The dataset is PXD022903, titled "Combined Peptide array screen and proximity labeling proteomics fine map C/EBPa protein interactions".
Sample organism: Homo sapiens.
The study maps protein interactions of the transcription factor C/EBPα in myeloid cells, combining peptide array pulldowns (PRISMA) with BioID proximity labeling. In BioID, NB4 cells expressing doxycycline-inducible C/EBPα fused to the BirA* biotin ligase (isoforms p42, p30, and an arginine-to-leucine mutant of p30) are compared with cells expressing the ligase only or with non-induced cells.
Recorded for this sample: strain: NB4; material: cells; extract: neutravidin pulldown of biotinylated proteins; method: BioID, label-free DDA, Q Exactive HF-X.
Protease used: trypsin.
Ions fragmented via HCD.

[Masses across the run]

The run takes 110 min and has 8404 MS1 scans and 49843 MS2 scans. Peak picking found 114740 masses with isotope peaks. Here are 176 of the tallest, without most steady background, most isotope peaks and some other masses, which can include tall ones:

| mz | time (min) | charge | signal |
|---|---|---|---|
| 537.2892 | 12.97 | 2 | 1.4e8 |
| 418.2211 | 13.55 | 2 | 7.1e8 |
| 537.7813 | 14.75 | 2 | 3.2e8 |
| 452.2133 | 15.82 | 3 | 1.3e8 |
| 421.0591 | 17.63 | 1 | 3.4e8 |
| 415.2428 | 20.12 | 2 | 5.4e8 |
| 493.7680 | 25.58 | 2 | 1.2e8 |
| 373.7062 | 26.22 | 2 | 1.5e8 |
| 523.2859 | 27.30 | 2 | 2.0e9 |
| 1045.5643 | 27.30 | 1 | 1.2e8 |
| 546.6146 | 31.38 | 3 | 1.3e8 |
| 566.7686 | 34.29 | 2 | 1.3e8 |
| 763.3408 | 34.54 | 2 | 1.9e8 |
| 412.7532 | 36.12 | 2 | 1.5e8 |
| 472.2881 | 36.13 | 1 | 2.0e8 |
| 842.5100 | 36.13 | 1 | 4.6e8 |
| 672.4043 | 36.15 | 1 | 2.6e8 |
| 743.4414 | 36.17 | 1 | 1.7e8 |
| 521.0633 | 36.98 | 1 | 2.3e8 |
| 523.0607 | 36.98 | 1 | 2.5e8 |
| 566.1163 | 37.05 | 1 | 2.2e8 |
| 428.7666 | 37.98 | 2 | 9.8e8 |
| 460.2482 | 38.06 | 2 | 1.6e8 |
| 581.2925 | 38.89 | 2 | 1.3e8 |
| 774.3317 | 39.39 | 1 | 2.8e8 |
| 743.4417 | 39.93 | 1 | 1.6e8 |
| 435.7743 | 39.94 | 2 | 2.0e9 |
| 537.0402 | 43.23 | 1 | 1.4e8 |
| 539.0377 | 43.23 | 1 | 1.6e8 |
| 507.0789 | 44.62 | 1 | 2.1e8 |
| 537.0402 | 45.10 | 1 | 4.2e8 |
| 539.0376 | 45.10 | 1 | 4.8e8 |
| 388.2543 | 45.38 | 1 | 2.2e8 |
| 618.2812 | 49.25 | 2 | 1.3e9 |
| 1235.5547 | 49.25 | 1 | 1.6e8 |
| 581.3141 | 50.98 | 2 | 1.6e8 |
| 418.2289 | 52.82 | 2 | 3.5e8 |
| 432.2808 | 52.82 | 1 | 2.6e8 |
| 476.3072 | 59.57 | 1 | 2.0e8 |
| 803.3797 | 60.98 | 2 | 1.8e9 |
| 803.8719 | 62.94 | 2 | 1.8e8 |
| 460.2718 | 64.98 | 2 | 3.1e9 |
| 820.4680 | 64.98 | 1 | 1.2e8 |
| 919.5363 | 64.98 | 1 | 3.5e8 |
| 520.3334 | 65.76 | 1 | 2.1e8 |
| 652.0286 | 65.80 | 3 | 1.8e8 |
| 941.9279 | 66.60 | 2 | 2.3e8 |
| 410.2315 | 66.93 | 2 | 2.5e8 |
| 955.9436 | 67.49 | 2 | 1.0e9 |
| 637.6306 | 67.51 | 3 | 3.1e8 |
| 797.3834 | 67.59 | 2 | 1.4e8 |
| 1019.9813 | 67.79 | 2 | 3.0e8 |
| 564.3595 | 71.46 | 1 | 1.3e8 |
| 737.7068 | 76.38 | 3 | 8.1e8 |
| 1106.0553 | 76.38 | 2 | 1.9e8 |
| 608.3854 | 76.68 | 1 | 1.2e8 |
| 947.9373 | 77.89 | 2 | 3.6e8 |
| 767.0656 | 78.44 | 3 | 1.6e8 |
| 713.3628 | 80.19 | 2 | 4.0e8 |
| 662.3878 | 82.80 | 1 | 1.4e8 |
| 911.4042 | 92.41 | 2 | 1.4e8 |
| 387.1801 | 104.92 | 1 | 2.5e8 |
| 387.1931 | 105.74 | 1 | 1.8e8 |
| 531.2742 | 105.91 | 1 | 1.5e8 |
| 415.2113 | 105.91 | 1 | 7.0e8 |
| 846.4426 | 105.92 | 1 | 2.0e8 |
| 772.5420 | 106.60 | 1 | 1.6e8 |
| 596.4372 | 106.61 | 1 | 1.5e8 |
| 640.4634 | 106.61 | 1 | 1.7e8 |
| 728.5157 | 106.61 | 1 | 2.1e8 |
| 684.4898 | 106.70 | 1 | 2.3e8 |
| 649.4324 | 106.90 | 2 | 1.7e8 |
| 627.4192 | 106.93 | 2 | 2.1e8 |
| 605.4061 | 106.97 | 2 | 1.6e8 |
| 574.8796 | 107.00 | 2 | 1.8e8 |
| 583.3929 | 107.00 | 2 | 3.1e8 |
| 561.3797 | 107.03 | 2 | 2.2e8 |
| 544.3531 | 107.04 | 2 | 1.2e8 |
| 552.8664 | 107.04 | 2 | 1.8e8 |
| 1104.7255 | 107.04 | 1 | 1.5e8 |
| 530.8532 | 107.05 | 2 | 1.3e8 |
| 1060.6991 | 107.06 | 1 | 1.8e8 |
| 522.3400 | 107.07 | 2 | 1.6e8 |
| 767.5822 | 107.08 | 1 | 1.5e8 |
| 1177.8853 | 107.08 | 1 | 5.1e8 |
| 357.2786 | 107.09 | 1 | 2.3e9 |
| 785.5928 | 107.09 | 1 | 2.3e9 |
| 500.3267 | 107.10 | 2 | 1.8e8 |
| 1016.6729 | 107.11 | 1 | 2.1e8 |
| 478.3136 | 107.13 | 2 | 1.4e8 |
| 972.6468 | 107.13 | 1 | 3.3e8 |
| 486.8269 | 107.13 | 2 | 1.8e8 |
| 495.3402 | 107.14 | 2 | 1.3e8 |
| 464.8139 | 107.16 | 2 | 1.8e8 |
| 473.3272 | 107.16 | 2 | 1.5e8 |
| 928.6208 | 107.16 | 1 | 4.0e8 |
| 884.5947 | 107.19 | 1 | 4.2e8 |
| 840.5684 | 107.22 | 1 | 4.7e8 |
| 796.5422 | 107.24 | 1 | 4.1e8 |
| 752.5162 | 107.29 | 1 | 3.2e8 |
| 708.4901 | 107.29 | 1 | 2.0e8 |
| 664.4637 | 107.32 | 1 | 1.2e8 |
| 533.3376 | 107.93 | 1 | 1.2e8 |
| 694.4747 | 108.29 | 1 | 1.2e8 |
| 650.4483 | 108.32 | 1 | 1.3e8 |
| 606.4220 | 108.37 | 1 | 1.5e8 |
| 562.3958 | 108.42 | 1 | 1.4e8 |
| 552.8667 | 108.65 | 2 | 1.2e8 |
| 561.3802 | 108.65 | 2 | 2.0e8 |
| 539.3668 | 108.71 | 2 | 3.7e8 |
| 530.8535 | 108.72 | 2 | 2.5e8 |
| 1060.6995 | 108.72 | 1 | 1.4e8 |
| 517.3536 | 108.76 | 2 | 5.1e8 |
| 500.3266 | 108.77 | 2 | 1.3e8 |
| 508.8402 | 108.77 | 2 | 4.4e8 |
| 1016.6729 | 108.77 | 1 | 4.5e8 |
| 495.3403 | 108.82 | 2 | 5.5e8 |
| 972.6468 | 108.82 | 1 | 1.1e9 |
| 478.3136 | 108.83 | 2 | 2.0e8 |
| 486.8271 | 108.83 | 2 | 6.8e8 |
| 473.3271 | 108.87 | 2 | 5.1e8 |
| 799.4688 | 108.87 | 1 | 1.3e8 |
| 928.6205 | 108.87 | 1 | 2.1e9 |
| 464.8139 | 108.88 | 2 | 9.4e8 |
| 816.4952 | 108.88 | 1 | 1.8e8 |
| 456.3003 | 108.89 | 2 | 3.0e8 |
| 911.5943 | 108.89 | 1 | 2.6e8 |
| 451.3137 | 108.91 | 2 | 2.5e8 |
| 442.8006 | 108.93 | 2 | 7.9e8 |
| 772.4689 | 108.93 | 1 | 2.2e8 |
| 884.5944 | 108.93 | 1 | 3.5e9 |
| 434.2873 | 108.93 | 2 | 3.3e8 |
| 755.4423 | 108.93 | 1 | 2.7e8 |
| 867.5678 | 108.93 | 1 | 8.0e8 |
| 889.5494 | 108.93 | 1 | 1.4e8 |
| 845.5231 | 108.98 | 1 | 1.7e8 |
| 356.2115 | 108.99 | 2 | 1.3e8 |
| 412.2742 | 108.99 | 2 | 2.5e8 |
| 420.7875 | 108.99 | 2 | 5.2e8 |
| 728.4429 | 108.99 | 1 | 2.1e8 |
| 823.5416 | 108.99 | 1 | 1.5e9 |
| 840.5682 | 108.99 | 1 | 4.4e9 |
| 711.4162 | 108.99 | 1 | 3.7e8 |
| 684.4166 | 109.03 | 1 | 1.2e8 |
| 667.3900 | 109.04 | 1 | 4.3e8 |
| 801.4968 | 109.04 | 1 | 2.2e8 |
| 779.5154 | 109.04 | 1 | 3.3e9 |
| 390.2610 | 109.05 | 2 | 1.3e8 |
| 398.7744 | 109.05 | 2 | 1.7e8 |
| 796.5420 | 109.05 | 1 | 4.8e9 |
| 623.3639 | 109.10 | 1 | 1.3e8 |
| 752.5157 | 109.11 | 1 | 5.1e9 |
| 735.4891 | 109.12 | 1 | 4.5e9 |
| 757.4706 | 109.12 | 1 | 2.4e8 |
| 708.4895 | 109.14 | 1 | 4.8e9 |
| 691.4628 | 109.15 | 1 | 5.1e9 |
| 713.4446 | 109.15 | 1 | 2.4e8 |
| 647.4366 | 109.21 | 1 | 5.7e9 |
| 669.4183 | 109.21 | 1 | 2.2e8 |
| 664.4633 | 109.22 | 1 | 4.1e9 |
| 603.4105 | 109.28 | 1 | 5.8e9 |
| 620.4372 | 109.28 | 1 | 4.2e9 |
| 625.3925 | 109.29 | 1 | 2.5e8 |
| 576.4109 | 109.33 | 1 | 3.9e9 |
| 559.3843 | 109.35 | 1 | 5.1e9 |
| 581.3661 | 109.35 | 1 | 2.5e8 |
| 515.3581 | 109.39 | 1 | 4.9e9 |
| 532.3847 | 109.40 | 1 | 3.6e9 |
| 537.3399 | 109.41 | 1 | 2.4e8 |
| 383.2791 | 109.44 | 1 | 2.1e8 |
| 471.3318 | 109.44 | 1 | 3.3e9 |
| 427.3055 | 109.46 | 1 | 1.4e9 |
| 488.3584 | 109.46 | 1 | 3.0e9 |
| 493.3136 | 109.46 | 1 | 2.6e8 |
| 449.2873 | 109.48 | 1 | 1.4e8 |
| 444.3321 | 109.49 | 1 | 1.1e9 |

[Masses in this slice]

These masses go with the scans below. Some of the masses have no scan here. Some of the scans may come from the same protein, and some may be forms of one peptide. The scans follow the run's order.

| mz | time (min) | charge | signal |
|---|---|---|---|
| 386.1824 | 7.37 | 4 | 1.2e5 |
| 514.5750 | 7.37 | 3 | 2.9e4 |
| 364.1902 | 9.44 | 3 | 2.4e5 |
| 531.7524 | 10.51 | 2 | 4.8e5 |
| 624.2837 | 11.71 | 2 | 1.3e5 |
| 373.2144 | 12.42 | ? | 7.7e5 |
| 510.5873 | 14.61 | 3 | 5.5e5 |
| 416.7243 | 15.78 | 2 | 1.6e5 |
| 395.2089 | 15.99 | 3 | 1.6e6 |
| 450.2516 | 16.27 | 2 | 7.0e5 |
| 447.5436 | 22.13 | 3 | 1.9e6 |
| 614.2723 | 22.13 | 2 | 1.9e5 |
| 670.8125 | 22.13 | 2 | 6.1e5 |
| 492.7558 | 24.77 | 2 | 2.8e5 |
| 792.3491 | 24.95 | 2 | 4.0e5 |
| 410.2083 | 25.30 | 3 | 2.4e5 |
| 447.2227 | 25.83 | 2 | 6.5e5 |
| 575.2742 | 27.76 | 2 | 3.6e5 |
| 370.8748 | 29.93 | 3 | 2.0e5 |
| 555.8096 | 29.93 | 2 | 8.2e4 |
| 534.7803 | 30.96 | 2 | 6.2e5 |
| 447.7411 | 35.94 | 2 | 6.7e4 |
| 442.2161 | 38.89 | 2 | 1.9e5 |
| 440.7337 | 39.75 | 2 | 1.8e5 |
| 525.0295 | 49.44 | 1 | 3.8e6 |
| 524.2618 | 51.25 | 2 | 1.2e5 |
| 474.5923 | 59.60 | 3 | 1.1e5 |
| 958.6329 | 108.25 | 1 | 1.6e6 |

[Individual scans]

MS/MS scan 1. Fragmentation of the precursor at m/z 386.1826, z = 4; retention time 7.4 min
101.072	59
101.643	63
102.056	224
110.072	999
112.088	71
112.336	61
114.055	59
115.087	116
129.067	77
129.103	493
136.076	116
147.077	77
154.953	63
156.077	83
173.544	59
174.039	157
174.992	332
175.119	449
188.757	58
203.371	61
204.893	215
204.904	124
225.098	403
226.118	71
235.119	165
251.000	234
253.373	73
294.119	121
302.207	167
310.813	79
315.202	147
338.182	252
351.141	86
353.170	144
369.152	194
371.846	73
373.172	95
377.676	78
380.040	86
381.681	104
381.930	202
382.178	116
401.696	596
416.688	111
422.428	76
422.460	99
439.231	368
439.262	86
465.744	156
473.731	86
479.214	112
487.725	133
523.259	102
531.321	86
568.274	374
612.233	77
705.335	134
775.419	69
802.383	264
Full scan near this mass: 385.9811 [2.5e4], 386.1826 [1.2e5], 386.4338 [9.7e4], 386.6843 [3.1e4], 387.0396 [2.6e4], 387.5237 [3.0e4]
Suggested sequence: HSSGQDKPHETYR (prob. 99%)
Ions assigned: 175.119 [y1+], 338.182 [y2+], 439.231 [y3+], 568.274 [y4+], 705.335 [y5+], 353.170 [y5++], 802.383 [y6+], 401.696 [y6++], 465.744 [y7++], 523.259 [y8++], 225.098 [b2+], 369.152 [b4+], 612.233 [b6+], 487.725 [b9++], 294.119 [b3-H2O+], 351.141 [b4-H2O+], 479.214 [b9-NH3++], 381.681 [prec-H2O++++], 381.930 [prec-NH3++++], 235.119 [internal-PH], 101.072 [Imm-Q], 102.056 [Imm-E], 110.072 [Imm-H], 112.088 [Imm-R-NH3], 136.076 [Imm-Y], 382.178 [prec-NH3++++ isotope]

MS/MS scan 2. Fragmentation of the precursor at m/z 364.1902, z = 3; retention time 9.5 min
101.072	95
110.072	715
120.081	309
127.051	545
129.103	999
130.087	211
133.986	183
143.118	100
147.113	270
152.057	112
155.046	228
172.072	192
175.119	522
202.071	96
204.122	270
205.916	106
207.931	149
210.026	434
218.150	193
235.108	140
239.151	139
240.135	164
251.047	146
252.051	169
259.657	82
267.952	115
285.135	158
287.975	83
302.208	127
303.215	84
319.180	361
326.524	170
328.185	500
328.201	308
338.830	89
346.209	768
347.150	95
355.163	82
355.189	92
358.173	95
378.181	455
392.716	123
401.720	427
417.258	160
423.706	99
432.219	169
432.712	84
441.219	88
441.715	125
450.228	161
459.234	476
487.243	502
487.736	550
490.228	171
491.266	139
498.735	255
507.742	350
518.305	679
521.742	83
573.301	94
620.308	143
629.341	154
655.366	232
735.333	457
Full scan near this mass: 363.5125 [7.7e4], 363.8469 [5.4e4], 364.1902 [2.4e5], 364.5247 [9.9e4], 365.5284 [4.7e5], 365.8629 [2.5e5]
Suggested sequence: VQKDEIC(cam)AK (prob. 99%)
Ions assigned: 147.113 [y1+], 218.150 [y2+], 378.181 [y3+], 491.266 [y4+], 620.308 [y5+], 735.333 [y6+], 432.219 [y7++], 129.103 [y1-H2O+], 130.087 [y1-NH3+], 423.706 [y7-NH3++], 487.243 [y8-H2O++], 487.736 [y8-NH3++], 101.072 [Imm-Q]

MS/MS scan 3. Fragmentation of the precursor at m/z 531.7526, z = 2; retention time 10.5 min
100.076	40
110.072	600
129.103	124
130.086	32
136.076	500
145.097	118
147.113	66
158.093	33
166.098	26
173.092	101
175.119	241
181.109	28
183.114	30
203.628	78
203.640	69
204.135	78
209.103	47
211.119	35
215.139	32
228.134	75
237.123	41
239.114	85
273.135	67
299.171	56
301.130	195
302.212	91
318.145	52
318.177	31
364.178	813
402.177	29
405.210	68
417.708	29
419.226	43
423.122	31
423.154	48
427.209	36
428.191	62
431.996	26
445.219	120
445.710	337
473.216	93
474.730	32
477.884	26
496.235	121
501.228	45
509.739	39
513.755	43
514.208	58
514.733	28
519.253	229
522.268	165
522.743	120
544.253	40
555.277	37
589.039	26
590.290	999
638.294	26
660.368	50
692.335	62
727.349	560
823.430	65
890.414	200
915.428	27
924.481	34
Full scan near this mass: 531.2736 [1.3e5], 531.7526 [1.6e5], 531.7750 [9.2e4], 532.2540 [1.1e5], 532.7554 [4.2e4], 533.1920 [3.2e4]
Suggested sequence: ATYHANTER (prob. 99%)
Ions assigned: 175.119 [y1+], 405.210 [y3+], 519.253 [y4+], 590.290 [y5+], 727.349 [y6+], 364.178 [y6++], 890.414 [y7+], 445.710 [y7++], 496.235 [y8++], 173.092 [b2+], 473.216 [b4+], 544.253 [b5+], 158.093 [y1-NH3+], 318.145 [b3-H2O+], 145.097 [a2+], 445.219 [a4+], 522.743 [prec-H2O++], 181.109 [internal-HA-CO], 209.103 [internal-HA], 273.135 [internal-YH-CO], 301.130 [internal-YH], 402.177 [internal-TYH], 110.072 [Imm-H], 136.076 [Imm-Y]

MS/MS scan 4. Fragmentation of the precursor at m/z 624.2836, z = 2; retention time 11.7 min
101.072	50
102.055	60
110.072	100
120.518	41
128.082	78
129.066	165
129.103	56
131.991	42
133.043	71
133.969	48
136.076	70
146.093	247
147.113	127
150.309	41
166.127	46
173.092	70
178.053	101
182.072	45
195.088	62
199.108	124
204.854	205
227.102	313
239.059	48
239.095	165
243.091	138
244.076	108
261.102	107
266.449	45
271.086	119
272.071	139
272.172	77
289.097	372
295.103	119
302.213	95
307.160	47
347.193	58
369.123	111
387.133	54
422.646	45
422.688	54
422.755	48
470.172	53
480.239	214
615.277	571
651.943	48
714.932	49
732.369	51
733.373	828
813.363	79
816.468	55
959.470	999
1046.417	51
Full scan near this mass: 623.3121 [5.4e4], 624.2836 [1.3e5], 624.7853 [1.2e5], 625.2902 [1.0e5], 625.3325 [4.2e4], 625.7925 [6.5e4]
Suggested sequence: QC(cam)PEPTSTAEK (prob. 90%)
Ions assigned: 147.113 [y1+], 347.193 [y3+], 733.373 [y7+], 959.470 [y9+], 480.239 [y9++], 289.097 [b2+], 129.103 [y1-H2O+], 271.086 [b2-H2O+], 272.071 [b2-NH3+], 369.123 [b3-NH3+], 101.072 [a1+], 261.102 [a2+], 615.277 [prec-H2O++], 173.092 [internal-TA], 199.108 [internal-PT], 227.102 [internal-PE], 387.133 [internal-C(cam)PE], 102.055 [Imm-E], 133.043 [Imm-C(cam)]

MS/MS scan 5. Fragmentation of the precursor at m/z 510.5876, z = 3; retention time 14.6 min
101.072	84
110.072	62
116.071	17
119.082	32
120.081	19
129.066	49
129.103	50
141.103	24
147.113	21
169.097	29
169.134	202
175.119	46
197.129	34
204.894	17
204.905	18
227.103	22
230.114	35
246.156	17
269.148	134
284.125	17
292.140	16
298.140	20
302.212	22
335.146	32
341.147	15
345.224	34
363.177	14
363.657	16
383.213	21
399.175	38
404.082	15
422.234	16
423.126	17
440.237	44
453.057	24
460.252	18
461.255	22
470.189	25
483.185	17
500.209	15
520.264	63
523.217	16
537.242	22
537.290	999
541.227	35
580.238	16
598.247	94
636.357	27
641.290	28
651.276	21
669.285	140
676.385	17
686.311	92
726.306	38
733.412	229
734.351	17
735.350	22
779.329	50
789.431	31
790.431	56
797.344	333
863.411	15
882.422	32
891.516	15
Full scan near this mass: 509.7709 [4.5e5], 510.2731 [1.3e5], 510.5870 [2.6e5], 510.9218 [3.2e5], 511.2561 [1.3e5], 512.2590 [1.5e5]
Suggested sequence: APEGGEGAQPVPGHAR (prob. 95%)
Ions assigned: 175.119 [y1+], 246.156 [y2+], 383.213 [y3+], 440.237 [y4+], 537.290 [y5+], 269.148 [y5++], 636.357 [y6+], 733.412 [y7+], 169.097 [b2+], 298.140 [b3+], 541.227 [b6+], 598.247 [b7+], 669.285 [b8+], 797.344 [b9+], 520.264 [y5-NH3+], 523.217 [b6-H2O+], 580.238 [b7-H2O+], 651.276 [b8-H2O+], 779.329 [b9-H2O+], 141.103 [a2+], 641.290 [a8+], 129.066 [internal-GA], 169.134 [internal-PV-CO], 197.129 [internal-PV], 227.103 [internal-PE], 284.125 [internal-PEG], 292.140 [internal-PGH], 341.147 [internal-PEGG], 363.177 [internal-PGHA], 470.189 [internal-PEGGE], 101.072 [Imm-Q], 110.072 [Imm-H]

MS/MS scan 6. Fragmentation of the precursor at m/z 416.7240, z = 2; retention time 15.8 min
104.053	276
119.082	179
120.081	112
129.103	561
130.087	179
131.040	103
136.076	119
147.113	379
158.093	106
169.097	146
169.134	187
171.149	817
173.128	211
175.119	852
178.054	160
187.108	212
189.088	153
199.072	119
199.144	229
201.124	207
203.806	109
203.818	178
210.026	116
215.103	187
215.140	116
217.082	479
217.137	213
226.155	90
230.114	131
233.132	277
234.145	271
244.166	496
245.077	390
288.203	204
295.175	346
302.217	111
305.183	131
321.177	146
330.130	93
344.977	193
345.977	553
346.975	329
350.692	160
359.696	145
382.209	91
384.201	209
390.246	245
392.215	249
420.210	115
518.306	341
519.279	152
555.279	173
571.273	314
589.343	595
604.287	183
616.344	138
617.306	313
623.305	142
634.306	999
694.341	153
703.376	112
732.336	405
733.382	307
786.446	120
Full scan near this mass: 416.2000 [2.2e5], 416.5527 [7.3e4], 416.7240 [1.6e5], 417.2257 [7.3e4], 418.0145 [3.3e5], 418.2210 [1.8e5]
Suggested sequence: VVDVDASK (prob. 99%)
Ions assigned: 147.113 [y1+], 234.145 [y2+], 305.183 [y3+], 420.210 [y4+], 519.279 [y5+], 634.306 [y6+], 733.382 [y7+], 199.144 [b2+], 129.103 [y1-H2O+], 130.087 [y1-NH3+], 171.149 [a2+], 330.130 [internal-DVD]

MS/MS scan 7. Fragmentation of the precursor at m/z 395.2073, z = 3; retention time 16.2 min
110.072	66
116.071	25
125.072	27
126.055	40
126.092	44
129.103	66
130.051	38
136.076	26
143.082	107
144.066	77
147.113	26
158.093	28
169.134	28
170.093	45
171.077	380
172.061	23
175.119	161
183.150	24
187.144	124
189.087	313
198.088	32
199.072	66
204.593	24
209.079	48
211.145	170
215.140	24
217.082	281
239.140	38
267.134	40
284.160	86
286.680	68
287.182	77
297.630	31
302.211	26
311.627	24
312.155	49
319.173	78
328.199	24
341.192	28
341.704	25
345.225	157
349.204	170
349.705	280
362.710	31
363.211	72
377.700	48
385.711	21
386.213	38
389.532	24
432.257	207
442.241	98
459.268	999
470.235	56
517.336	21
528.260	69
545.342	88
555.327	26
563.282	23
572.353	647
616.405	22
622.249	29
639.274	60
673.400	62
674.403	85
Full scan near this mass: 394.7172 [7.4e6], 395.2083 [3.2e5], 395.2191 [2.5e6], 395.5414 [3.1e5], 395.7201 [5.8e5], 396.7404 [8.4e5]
Suggested sequence: KDEEHILSGR (prob. 90%)
Ions assigned: 175.119 [y1+], 319.173 [y3+], 432.257 [y4+], 545.342 [y5+], 341.704 [y6++], 528.260 [y9++], 639.274 [b5+], 158.093 [y1-NH3+], 622.249 [b5-NH3+], 311.627 [b5-NH3++], 389.532 [prec-NH3+++], 110.072 [Imm-H]

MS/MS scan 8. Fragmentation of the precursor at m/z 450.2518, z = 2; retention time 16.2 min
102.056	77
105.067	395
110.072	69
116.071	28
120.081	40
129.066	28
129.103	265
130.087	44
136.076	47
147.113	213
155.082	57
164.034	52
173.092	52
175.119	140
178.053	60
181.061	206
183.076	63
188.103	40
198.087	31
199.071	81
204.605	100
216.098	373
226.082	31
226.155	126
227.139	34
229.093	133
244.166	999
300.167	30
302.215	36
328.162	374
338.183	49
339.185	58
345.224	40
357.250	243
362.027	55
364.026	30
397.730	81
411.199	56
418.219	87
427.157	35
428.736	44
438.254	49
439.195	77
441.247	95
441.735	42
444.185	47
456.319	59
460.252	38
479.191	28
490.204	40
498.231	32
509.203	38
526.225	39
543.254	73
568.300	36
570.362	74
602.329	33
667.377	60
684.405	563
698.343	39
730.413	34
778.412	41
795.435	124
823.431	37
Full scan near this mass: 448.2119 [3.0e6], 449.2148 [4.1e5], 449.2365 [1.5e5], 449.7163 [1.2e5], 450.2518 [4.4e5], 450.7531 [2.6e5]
Suggested sequence: SQNNVLPK (prob. 99%)
Ions assigned: 147.113 [y1+], 244.166 [y2+], 357.250 [y3+], 456.319 [y4+], 570.362 [y5+], 684.405 [y6+], 216.098 [b2+], 444.185 [b4+], 543.254 [b5+], 129.103 [y1-H2O+], 130.087 [y1-NH3+], 226.155 [y2-H2O+], 227.139 [y2-NH3+], 667.377 [y6-NH3+], 795.435 [y7-NH3+], 198.087 [b2-H2O+], 199.071 [b2-NH3+], 427.157 [b4-NH3+], 526.225 [b5-NH3+], 188.103 [a2+], 441.247 [prec-H2O++], 441.735 [prec-NH3++], 229.093 [internal-NN], 328.162 [internal-NNV]

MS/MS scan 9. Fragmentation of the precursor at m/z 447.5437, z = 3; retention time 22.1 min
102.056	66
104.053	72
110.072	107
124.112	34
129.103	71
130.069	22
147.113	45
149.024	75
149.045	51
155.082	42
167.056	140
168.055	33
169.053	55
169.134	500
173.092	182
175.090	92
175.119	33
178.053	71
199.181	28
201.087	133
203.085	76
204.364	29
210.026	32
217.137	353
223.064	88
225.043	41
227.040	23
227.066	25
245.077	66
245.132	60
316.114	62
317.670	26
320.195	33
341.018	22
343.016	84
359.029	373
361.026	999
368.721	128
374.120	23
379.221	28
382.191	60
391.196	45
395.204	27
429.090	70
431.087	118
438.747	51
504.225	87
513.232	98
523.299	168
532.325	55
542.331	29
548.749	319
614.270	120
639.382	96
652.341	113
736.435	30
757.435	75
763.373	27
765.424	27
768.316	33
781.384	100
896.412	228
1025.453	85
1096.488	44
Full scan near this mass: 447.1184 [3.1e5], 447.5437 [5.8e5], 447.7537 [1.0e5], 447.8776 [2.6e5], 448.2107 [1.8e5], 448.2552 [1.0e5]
Suggested sequence: LMAEDEEGYRK (prob. 99%)
Ions assigned: 147.113 [y1+], 523.299 [y4+], 652.341 [y5+], 781.384 [y6+], 391.196 [y6++], 896.412 [y7+], 1025.453 [y8+], 513.232 [y8++], 1096.488 [y9+], 548.749 [y9++], 614.270 [y10++], 245.132 [b2+], 129.103 [y1-H2O+], 317.670 [y5-H2O++], 763.373 [y6-H2O+], 382.191 [y6-H2O++], 504.225 [y8-H2O++], 217.137 [a2+], 316.114 [internal-AED], 374.120 [internal-EDE], 102.056 [Imm-E], 104.053 [Imm-M]

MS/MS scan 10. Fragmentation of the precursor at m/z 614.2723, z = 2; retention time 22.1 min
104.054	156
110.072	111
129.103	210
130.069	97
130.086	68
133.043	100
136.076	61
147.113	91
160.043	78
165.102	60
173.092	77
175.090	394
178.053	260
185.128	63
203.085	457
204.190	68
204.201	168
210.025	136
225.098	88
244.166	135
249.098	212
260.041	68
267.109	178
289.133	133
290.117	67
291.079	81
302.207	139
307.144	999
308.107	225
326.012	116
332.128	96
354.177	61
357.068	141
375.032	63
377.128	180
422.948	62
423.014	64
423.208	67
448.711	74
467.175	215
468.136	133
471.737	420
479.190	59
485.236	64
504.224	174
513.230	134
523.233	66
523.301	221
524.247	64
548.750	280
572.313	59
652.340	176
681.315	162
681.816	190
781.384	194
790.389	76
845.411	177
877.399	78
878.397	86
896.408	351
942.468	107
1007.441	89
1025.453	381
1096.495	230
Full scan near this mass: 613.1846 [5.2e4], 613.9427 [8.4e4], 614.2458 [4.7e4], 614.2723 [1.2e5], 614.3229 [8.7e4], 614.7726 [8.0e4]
Relative to scan 9, this peptide measures about 113.08 Da lighter. The two peak together, so the shorter may have broken off the longer in the ion source. Recurring here: that scan's y4+, y5+, y6+, y7+, y8+, y8++, y9+ and y9++.
Suggested sequence: MAEDEEGYRK (prob. 99%)
Ions assigned: 147.113 [y1+], 523.301 [y4+], 652.340 [y5+], 781.384 [y6+], 896.408 [y7+], 448.711 [y7++], 1025.453 [y8+], 513.230 [y8++], 1096.495 [y9+], 548.750 [y9++], 203.085 [b2+], 332.128 [b3+], 129.103 [y1-H2O+], 130.086 [y1-NH3+], 878.397 [y7-H2O+], 1007.441 [y8-H2O+], 504.224 [y8-H2O++], 175.090 [a2+], 104.054 [Imm-M], 136.076 [Imm-Y]

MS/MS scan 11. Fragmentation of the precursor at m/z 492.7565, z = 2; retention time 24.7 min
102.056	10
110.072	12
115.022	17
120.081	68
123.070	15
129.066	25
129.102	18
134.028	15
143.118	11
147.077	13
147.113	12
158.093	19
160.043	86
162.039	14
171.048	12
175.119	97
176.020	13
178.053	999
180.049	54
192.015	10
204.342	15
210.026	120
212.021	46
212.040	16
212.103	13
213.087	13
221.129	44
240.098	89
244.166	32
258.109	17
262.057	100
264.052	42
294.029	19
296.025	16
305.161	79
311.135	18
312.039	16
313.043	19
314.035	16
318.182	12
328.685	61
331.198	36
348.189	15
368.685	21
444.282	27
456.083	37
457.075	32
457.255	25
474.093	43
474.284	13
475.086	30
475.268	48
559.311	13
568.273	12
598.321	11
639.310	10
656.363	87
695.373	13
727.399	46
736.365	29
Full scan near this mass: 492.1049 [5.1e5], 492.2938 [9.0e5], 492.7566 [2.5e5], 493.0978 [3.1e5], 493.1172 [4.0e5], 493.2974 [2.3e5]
Suggested sequence: EQAPDISPK (prob. 99%)
Ions assigned: 147.113 [y1+], 244.166 [y2+], 331.198 [y3+], 444.282 [y4+], 559.311 [y5+], 656.363 [y6+], 328.685 [y6++], 727.399 [y7+], 258.109 [b2+], 129.102 [y1-H2O+], 240.098 [b2-H2O+], 311.135 [b3-H2O+], 102.056 [a1+]

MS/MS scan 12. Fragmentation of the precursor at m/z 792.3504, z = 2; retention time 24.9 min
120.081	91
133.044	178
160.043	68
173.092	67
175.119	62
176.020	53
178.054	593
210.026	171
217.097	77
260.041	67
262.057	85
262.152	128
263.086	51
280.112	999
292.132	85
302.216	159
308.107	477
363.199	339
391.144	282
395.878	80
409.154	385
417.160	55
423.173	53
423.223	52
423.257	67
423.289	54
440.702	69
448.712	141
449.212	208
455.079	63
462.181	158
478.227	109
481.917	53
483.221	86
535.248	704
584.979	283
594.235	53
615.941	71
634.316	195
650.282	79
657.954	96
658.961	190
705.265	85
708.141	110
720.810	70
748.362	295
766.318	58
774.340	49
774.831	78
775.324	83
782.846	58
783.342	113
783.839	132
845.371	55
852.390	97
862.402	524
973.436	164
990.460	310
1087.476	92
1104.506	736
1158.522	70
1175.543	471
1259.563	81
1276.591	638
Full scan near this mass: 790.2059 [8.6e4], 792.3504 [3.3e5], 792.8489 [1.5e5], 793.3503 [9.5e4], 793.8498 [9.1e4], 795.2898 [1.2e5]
Suggested sequence: C(cam)FTANQNNVGDTSR (prob. 99%)
Ions assigned: 175.119 [y1+], 262.152 [y2+], 363.199 [y3+], 478.227 [y4+], 535.248 [y5+], 634.316 [y6+], 748.362 [y7+], 862.402 [y8+], 990.460 [y9+], 1104.506 [y10+], 1175.543 [y11+], 1276.591 [y12+], 308.107 [b2+], 409.154 [b3+], 594.235 [b5+], 845.371 [y8-NH3+], 973.436 [y9-NH3+], 1087.476 [y10-NH3+], 1158.522 [y11-NH3+], 1259.563 [y12-NH3+], 391.144 [b3-H2O+], 462.181 [b4-H2O+], 705.265 [b6-NH3+], 133.044 [a1+], 280.112 [a2+], 783.342 [prec-H2O++], 783.839 [prec-NH3++], 173.092 [internal-TA], 120.081 [Imm-F]

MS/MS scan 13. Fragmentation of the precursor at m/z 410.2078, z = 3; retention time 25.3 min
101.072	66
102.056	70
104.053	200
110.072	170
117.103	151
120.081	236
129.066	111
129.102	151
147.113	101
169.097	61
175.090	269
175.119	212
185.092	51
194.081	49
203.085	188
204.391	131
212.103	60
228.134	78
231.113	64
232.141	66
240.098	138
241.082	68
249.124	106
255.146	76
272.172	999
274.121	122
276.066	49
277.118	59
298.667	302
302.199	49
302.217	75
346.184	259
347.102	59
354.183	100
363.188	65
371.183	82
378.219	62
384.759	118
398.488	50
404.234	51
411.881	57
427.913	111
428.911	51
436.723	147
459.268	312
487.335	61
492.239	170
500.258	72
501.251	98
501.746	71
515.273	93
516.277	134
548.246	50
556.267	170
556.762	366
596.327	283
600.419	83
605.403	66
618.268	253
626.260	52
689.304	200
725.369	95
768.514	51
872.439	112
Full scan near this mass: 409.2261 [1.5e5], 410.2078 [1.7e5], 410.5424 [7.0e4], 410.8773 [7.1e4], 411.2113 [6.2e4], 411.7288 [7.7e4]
Suggested sequence: VQEFEHINGR (prob. 99%)
Ions assigned: 175.119 [y1+], 232.141 [y2+], 346.184 [y3+], 459.268 [y4+], 596.327 [y5+], 298.667 [y5++], 725.369 [y6+], 363.188 [y6++], 872.439 [y7+], 436.723 [y7++], 228.134 [b2+], 354.183 [y6-H2O++], 492.239 [y8-H2O++], 556.267 [y9-H2O++], 556.762 [y9-NH3++], 101.072 [Imm-Q], 102.056 [Imm-E], 110.072 [Imm-H], 120.081 [Imm-F]

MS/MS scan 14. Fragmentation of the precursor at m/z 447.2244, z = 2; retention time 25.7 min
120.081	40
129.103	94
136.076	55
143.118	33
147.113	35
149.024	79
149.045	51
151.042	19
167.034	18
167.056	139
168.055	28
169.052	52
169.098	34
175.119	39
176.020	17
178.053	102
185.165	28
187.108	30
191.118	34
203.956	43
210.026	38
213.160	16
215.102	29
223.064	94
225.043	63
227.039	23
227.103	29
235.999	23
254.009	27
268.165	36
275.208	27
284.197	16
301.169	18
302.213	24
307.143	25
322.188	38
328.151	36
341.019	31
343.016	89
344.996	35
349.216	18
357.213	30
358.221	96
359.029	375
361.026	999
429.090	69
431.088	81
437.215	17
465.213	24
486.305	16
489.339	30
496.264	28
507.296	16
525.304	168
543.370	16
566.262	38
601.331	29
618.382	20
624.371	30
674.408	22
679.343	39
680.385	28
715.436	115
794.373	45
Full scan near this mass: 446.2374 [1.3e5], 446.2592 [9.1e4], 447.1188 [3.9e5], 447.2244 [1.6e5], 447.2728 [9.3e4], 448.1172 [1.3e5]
Suggested sequence: VDLTSAC(cam)K (prob. 90%)
Ions assigned: 147.113 [y1+], 307.143 [y2+], 465.213 [y4+], 566.262 [y5+], 679.343 [y6+], 794.373 [y7+], 215.102 [b2+], 129.103 [y1-H2O+], 187.108 [a2+]

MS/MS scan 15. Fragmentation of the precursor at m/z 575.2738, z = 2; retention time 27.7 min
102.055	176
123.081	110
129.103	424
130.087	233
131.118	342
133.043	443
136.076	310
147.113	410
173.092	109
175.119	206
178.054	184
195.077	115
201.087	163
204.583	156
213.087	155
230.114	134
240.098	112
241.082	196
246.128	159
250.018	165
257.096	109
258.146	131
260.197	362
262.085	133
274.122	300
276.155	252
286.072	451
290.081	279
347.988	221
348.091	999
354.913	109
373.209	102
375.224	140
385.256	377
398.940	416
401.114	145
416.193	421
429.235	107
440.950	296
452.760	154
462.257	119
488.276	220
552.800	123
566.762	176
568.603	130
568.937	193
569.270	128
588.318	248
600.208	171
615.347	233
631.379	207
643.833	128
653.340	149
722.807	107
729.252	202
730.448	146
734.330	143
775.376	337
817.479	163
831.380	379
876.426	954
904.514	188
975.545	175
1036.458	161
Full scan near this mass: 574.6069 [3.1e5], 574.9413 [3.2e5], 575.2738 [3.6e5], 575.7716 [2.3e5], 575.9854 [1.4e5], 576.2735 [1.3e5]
Suggested sequence: LC(cam)TC(cam)TEPIR (prob. 99%)
Ions assigned: 175.119 [y1+], 385.256 [y3+], 615.347 [y5+], 775.376 [y6+], 876.426 [y7+], 1036.458 [y8+], 274.122 [b2+], 246.128 [a2+], 566.762 [prec-NH3++], 102.055 [Imm-E], 133.043 [Imm-C(cam)]

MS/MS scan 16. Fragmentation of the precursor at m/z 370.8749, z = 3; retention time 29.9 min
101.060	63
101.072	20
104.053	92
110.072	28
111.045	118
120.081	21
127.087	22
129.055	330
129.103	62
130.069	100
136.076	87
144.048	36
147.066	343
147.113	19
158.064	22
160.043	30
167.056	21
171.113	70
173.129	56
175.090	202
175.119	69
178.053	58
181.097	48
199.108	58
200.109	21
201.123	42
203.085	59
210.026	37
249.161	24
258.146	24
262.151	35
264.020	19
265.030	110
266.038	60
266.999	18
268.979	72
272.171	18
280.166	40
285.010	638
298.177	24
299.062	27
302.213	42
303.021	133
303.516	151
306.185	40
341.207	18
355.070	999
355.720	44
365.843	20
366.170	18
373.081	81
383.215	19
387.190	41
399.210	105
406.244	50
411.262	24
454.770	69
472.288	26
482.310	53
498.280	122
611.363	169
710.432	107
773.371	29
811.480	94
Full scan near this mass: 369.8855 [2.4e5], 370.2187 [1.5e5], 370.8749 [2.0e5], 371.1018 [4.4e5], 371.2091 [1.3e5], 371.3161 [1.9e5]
Suggested sequence: MAPTVLVHSR (prob. 99%)
Ions assigned: 175.119 [y1+], 262.151 [y2+], 399.210 [y3+], 200.109 [y3++], 498.280 [y4+], 611.363 [y5+], 306.185 [y5++], 710.432 [y6+], 355.720 [y6++], 811.480 [y7+], 406.244 [y7++], 454.770 [y8++], 303.516 [y8+++], 203.085 [b2+], 175.090 [a2+], 280.166 [internal-PTV-H2O], 298.177 [internal-PTV], 411.262 [internal-PTVL], 104.053 [Imm-M], 110.072 [Imm-H]

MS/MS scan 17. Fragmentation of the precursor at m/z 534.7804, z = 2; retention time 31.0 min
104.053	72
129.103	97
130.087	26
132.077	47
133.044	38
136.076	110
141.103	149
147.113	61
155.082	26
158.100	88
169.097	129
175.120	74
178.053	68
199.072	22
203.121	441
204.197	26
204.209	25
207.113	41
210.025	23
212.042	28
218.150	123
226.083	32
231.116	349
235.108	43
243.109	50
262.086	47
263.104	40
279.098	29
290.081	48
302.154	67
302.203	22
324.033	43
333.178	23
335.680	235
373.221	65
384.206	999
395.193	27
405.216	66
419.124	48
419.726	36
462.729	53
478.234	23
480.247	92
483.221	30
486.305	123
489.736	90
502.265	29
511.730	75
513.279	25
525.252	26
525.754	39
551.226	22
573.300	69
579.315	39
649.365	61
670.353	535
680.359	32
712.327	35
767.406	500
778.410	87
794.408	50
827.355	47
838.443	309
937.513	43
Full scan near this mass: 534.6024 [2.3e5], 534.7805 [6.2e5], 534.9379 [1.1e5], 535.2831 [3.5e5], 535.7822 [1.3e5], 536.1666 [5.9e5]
Suggested sequence: MVAPPAEPTR (prob. 99%)
Ions assigned: 175.120 [y1+], 373.221 [y3+], 502.265 [y4+], 573.300 [y5+], 670.353 [y6+], 335.680 [y6++], 767.406 [y7+], 384.206 [y7++], 838.443 [y8+], 419.726 [y8++], 937.513 [y9+], 231.116 [b2+], 302.154 [b3+], 203.121 [a2+], 141.103 [internal-AP-CO], 169.097 [internal-AP], 395.193 [internal-PPAE], 104.053 [Imm-M]

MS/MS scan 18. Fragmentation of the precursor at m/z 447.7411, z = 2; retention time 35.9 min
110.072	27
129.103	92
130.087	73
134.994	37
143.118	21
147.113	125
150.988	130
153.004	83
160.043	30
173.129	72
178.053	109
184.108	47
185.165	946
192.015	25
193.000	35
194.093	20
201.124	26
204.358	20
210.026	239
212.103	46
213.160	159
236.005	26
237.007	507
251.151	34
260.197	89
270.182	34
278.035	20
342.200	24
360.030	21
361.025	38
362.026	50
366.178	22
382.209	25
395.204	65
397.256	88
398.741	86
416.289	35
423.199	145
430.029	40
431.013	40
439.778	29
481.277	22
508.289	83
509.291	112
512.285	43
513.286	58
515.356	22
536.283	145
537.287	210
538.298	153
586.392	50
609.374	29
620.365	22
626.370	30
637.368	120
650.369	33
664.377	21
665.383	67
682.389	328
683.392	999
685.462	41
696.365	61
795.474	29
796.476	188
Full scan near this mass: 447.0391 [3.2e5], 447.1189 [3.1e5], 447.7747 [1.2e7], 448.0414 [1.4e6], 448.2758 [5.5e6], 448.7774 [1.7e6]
Suggested sequence: none found
Part of the spectrum fits: VIGIDHIK (2+), giving 147.113 [y1+], 213.160 [b2+], 260.197 [y2+], 270.182 [b3+], 397.256 [y3+], 512.285 [y4+], 682.389 [y6+], 795.474 [y7+]

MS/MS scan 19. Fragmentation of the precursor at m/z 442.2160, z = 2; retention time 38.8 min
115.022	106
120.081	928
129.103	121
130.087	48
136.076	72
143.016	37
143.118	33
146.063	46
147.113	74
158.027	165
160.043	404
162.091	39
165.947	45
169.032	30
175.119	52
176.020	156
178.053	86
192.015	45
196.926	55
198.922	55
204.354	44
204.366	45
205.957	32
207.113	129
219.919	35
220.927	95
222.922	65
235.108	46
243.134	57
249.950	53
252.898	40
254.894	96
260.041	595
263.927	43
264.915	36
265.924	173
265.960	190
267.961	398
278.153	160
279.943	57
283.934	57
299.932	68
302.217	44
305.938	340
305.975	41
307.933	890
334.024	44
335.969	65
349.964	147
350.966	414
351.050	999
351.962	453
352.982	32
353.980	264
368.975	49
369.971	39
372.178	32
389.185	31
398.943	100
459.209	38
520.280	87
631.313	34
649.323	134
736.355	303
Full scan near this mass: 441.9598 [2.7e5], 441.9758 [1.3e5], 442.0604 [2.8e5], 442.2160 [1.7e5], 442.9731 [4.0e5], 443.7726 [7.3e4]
Suggested sequence: FSELEMK (prob. 99%)
Ions assigned: 147.113 [y1+], 278.153 [y2+], 520.280 [y4+], 649.323 [y5+], 736.355 [y6+], 235.108 [b2+], 129.103 [y1-H2O+], 130.087 [y1-NH3+], 389.185 [y3-H2O+], 631.313 [y5-H2O+], 207.113 [a2+], 372.178 [internal-ELE], 459.209 [internal-SELE], 120.081 [Imm-F]

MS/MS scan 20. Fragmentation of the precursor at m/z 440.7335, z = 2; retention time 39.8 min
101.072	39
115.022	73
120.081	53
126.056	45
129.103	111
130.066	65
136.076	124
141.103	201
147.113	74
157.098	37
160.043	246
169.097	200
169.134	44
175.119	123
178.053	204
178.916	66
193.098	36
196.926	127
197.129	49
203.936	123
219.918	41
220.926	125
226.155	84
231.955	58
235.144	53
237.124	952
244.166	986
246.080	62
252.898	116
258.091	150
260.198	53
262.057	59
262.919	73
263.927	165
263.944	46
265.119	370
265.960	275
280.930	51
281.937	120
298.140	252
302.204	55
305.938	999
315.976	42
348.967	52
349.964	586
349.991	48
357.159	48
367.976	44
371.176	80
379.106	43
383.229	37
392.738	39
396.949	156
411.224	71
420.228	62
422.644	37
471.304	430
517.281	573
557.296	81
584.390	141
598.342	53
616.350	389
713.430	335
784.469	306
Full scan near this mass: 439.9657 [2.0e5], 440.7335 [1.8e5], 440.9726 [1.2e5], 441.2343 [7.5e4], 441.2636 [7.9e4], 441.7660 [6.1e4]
Suggested sequence: TYVPC(cam)LK (prob. 99%)
Ions assigned: 147.113 [y1+], 260.198 [y2+], 420.228 [y3+], 517.281 [y4+], 616.350 [y5+], 265.119 [b2+], 129.103 [y1-H2O+], 237.124 [a2+], 357.159 [internal-VPC(cam)], 371.176 [internal-PC(cam)L], 136.076 [Imm-Y]

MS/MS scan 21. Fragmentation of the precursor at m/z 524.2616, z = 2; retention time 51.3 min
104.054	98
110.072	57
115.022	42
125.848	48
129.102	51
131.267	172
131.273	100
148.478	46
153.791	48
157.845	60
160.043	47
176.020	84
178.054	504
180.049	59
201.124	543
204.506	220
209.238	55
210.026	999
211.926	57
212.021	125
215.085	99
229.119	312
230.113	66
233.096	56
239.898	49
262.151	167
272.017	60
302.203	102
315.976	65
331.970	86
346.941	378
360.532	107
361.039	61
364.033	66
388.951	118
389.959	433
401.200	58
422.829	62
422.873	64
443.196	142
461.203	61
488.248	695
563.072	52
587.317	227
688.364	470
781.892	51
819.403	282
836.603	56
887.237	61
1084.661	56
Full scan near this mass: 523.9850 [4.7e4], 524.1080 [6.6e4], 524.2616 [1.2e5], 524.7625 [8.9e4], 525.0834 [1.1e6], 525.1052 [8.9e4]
Suggested sequence: DLMTVPESR (prob. 99%)
Ions assigned: 262.151 [y2+], 488.248 [y4+], 587.317 [y5+], 688.364 [y6+], 819.403 [y7+], 229.119 [b2+], 461.203 [b4+], 401.200 [y7-H2O++], 443.196 [b4-H2O+], 201.124 [a2+], 104.054 [Imm-M]

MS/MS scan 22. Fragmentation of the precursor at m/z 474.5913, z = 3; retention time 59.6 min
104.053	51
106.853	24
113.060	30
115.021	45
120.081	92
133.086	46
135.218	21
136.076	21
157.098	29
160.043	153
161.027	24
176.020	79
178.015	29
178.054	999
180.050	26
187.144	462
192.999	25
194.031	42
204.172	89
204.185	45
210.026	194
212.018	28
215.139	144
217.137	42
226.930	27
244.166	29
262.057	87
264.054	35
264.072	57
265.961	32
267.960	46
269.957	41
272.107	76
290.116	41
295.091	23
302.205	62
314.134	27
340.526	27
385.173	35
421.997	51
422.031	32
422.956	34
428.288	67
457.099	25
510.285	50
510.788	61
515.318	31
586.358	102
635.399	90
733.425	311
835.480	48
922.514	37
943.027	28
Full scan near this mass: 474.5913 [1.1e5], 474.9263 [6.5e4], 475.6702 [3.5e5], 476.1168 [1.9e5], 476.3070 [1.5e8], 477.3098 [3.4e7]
Suggested sequence: GTMIPSEAPLLHR (prob. 75%)
Ions assigned: 635.399 [y5+], 835.480 [y7+], 922.514 [y8+], 510.285 [y9++], 290.116 [b3+], 272.107 [b3-H2O+], 104.053 [Imm-M], 510.788 [y9++ isotope]

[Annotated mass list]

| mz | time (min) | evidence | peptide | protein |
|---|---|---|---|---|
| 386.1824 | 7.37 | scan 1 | HSSGQDKPHETYR | GTF3C1 |
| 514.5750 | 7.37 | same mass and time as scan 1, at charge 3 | HSSGQDKPHETYR | GTF3C1 |
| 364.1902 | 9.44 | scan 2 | VQKDEIC(cam)AK | SETX |
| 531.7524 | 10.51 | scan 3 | ATYHANTER | SMARCA4 |
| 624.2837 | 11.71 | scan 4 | QC(cam)PEPTSTAEK | SETX |
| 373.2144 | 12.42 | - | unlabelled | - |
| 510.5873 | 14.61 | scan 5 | APEGGEGAQPVPGHAR | BCOR |
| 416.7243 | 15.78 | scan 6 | VVDVDASK | BCOR |
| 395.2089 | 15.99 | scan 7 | KDEEHILSGR | GPALPP1 |
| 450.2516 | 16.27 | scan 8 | SQNNVLPK | SETX |
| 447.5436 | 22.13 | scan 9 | LMAEDEEGYRK | SMARCA4 (or a close relative) |
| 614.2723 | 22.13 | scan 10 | MAEDEEGYRK | SMARCA4 (or a close relative) |
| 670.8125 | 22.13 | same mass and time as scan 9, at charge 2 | LMAEDEEGYRK | SMARCA4 (or a close relative) |
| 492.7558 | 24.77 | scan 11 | EQAPDISPK | SETX |
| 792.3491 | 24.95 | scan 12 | C(cam)FTANQNNVGDTSR | SETX |
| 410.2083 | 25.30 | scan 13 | VQEFEHINGR | CHD3 |
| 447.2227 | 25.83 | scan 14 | VDLTSAC(cam)K | SETX |
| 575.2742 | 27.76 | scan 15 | LC(cam)TC(cam)TEPIR | SETX |
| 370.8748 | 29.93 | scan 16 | MAPTVLVHSR | BCOR |
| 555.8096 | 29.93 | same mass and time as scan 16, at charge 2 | MAPTVLVHSR | BCOR |
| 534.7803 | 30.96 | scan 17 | MVAPPAEPTR | LDB1 (or a close relative) |
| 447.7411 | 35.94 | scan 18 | unlabelled | - |
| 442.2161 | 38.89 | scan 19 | FSELEMK | BCOR |
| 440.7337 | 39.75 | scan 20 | TYVPC(cam)LK | MRPL24 |
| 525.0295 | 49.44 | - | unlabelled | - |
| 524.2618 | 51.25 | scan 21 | DLMTVPESR | SETX |
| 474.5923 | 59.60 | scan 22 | GTMIPSEAPLLHR (uncertain) | MRPL24, if the peptide is right |
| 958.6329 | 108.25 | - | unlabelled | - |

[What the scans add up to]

- Scans 2, 4, 8, 11, 12, 14, 15 and 21: 8 peptides of Probable helicase senataxin (SETX, Q7Z333). These scans cover residues 606-613, 782-790, 858-865, 915-923, 941-949, 997-1010, 1226-1234 and 1276-1286 of its 2677 residues.
- Scans 3, 9 and 10: 3 peptides of SWI/SNF-related matrix-associated actin-dependent regulator of chromatin subfamily A member 4 (SMARCA4, P51532). These scans cover residues 505-513 and 530-540 of its 1647 residues. 2 of the peptides could also come from a close relative.
- Scans 5, 6, 16 and 19: 4 peptides of BCL-6 corepressor (BCOR, Q6W2J9). These scans cover residues 396-411, 447-454, 461-470 and 1023-1029 of its 1755 residues.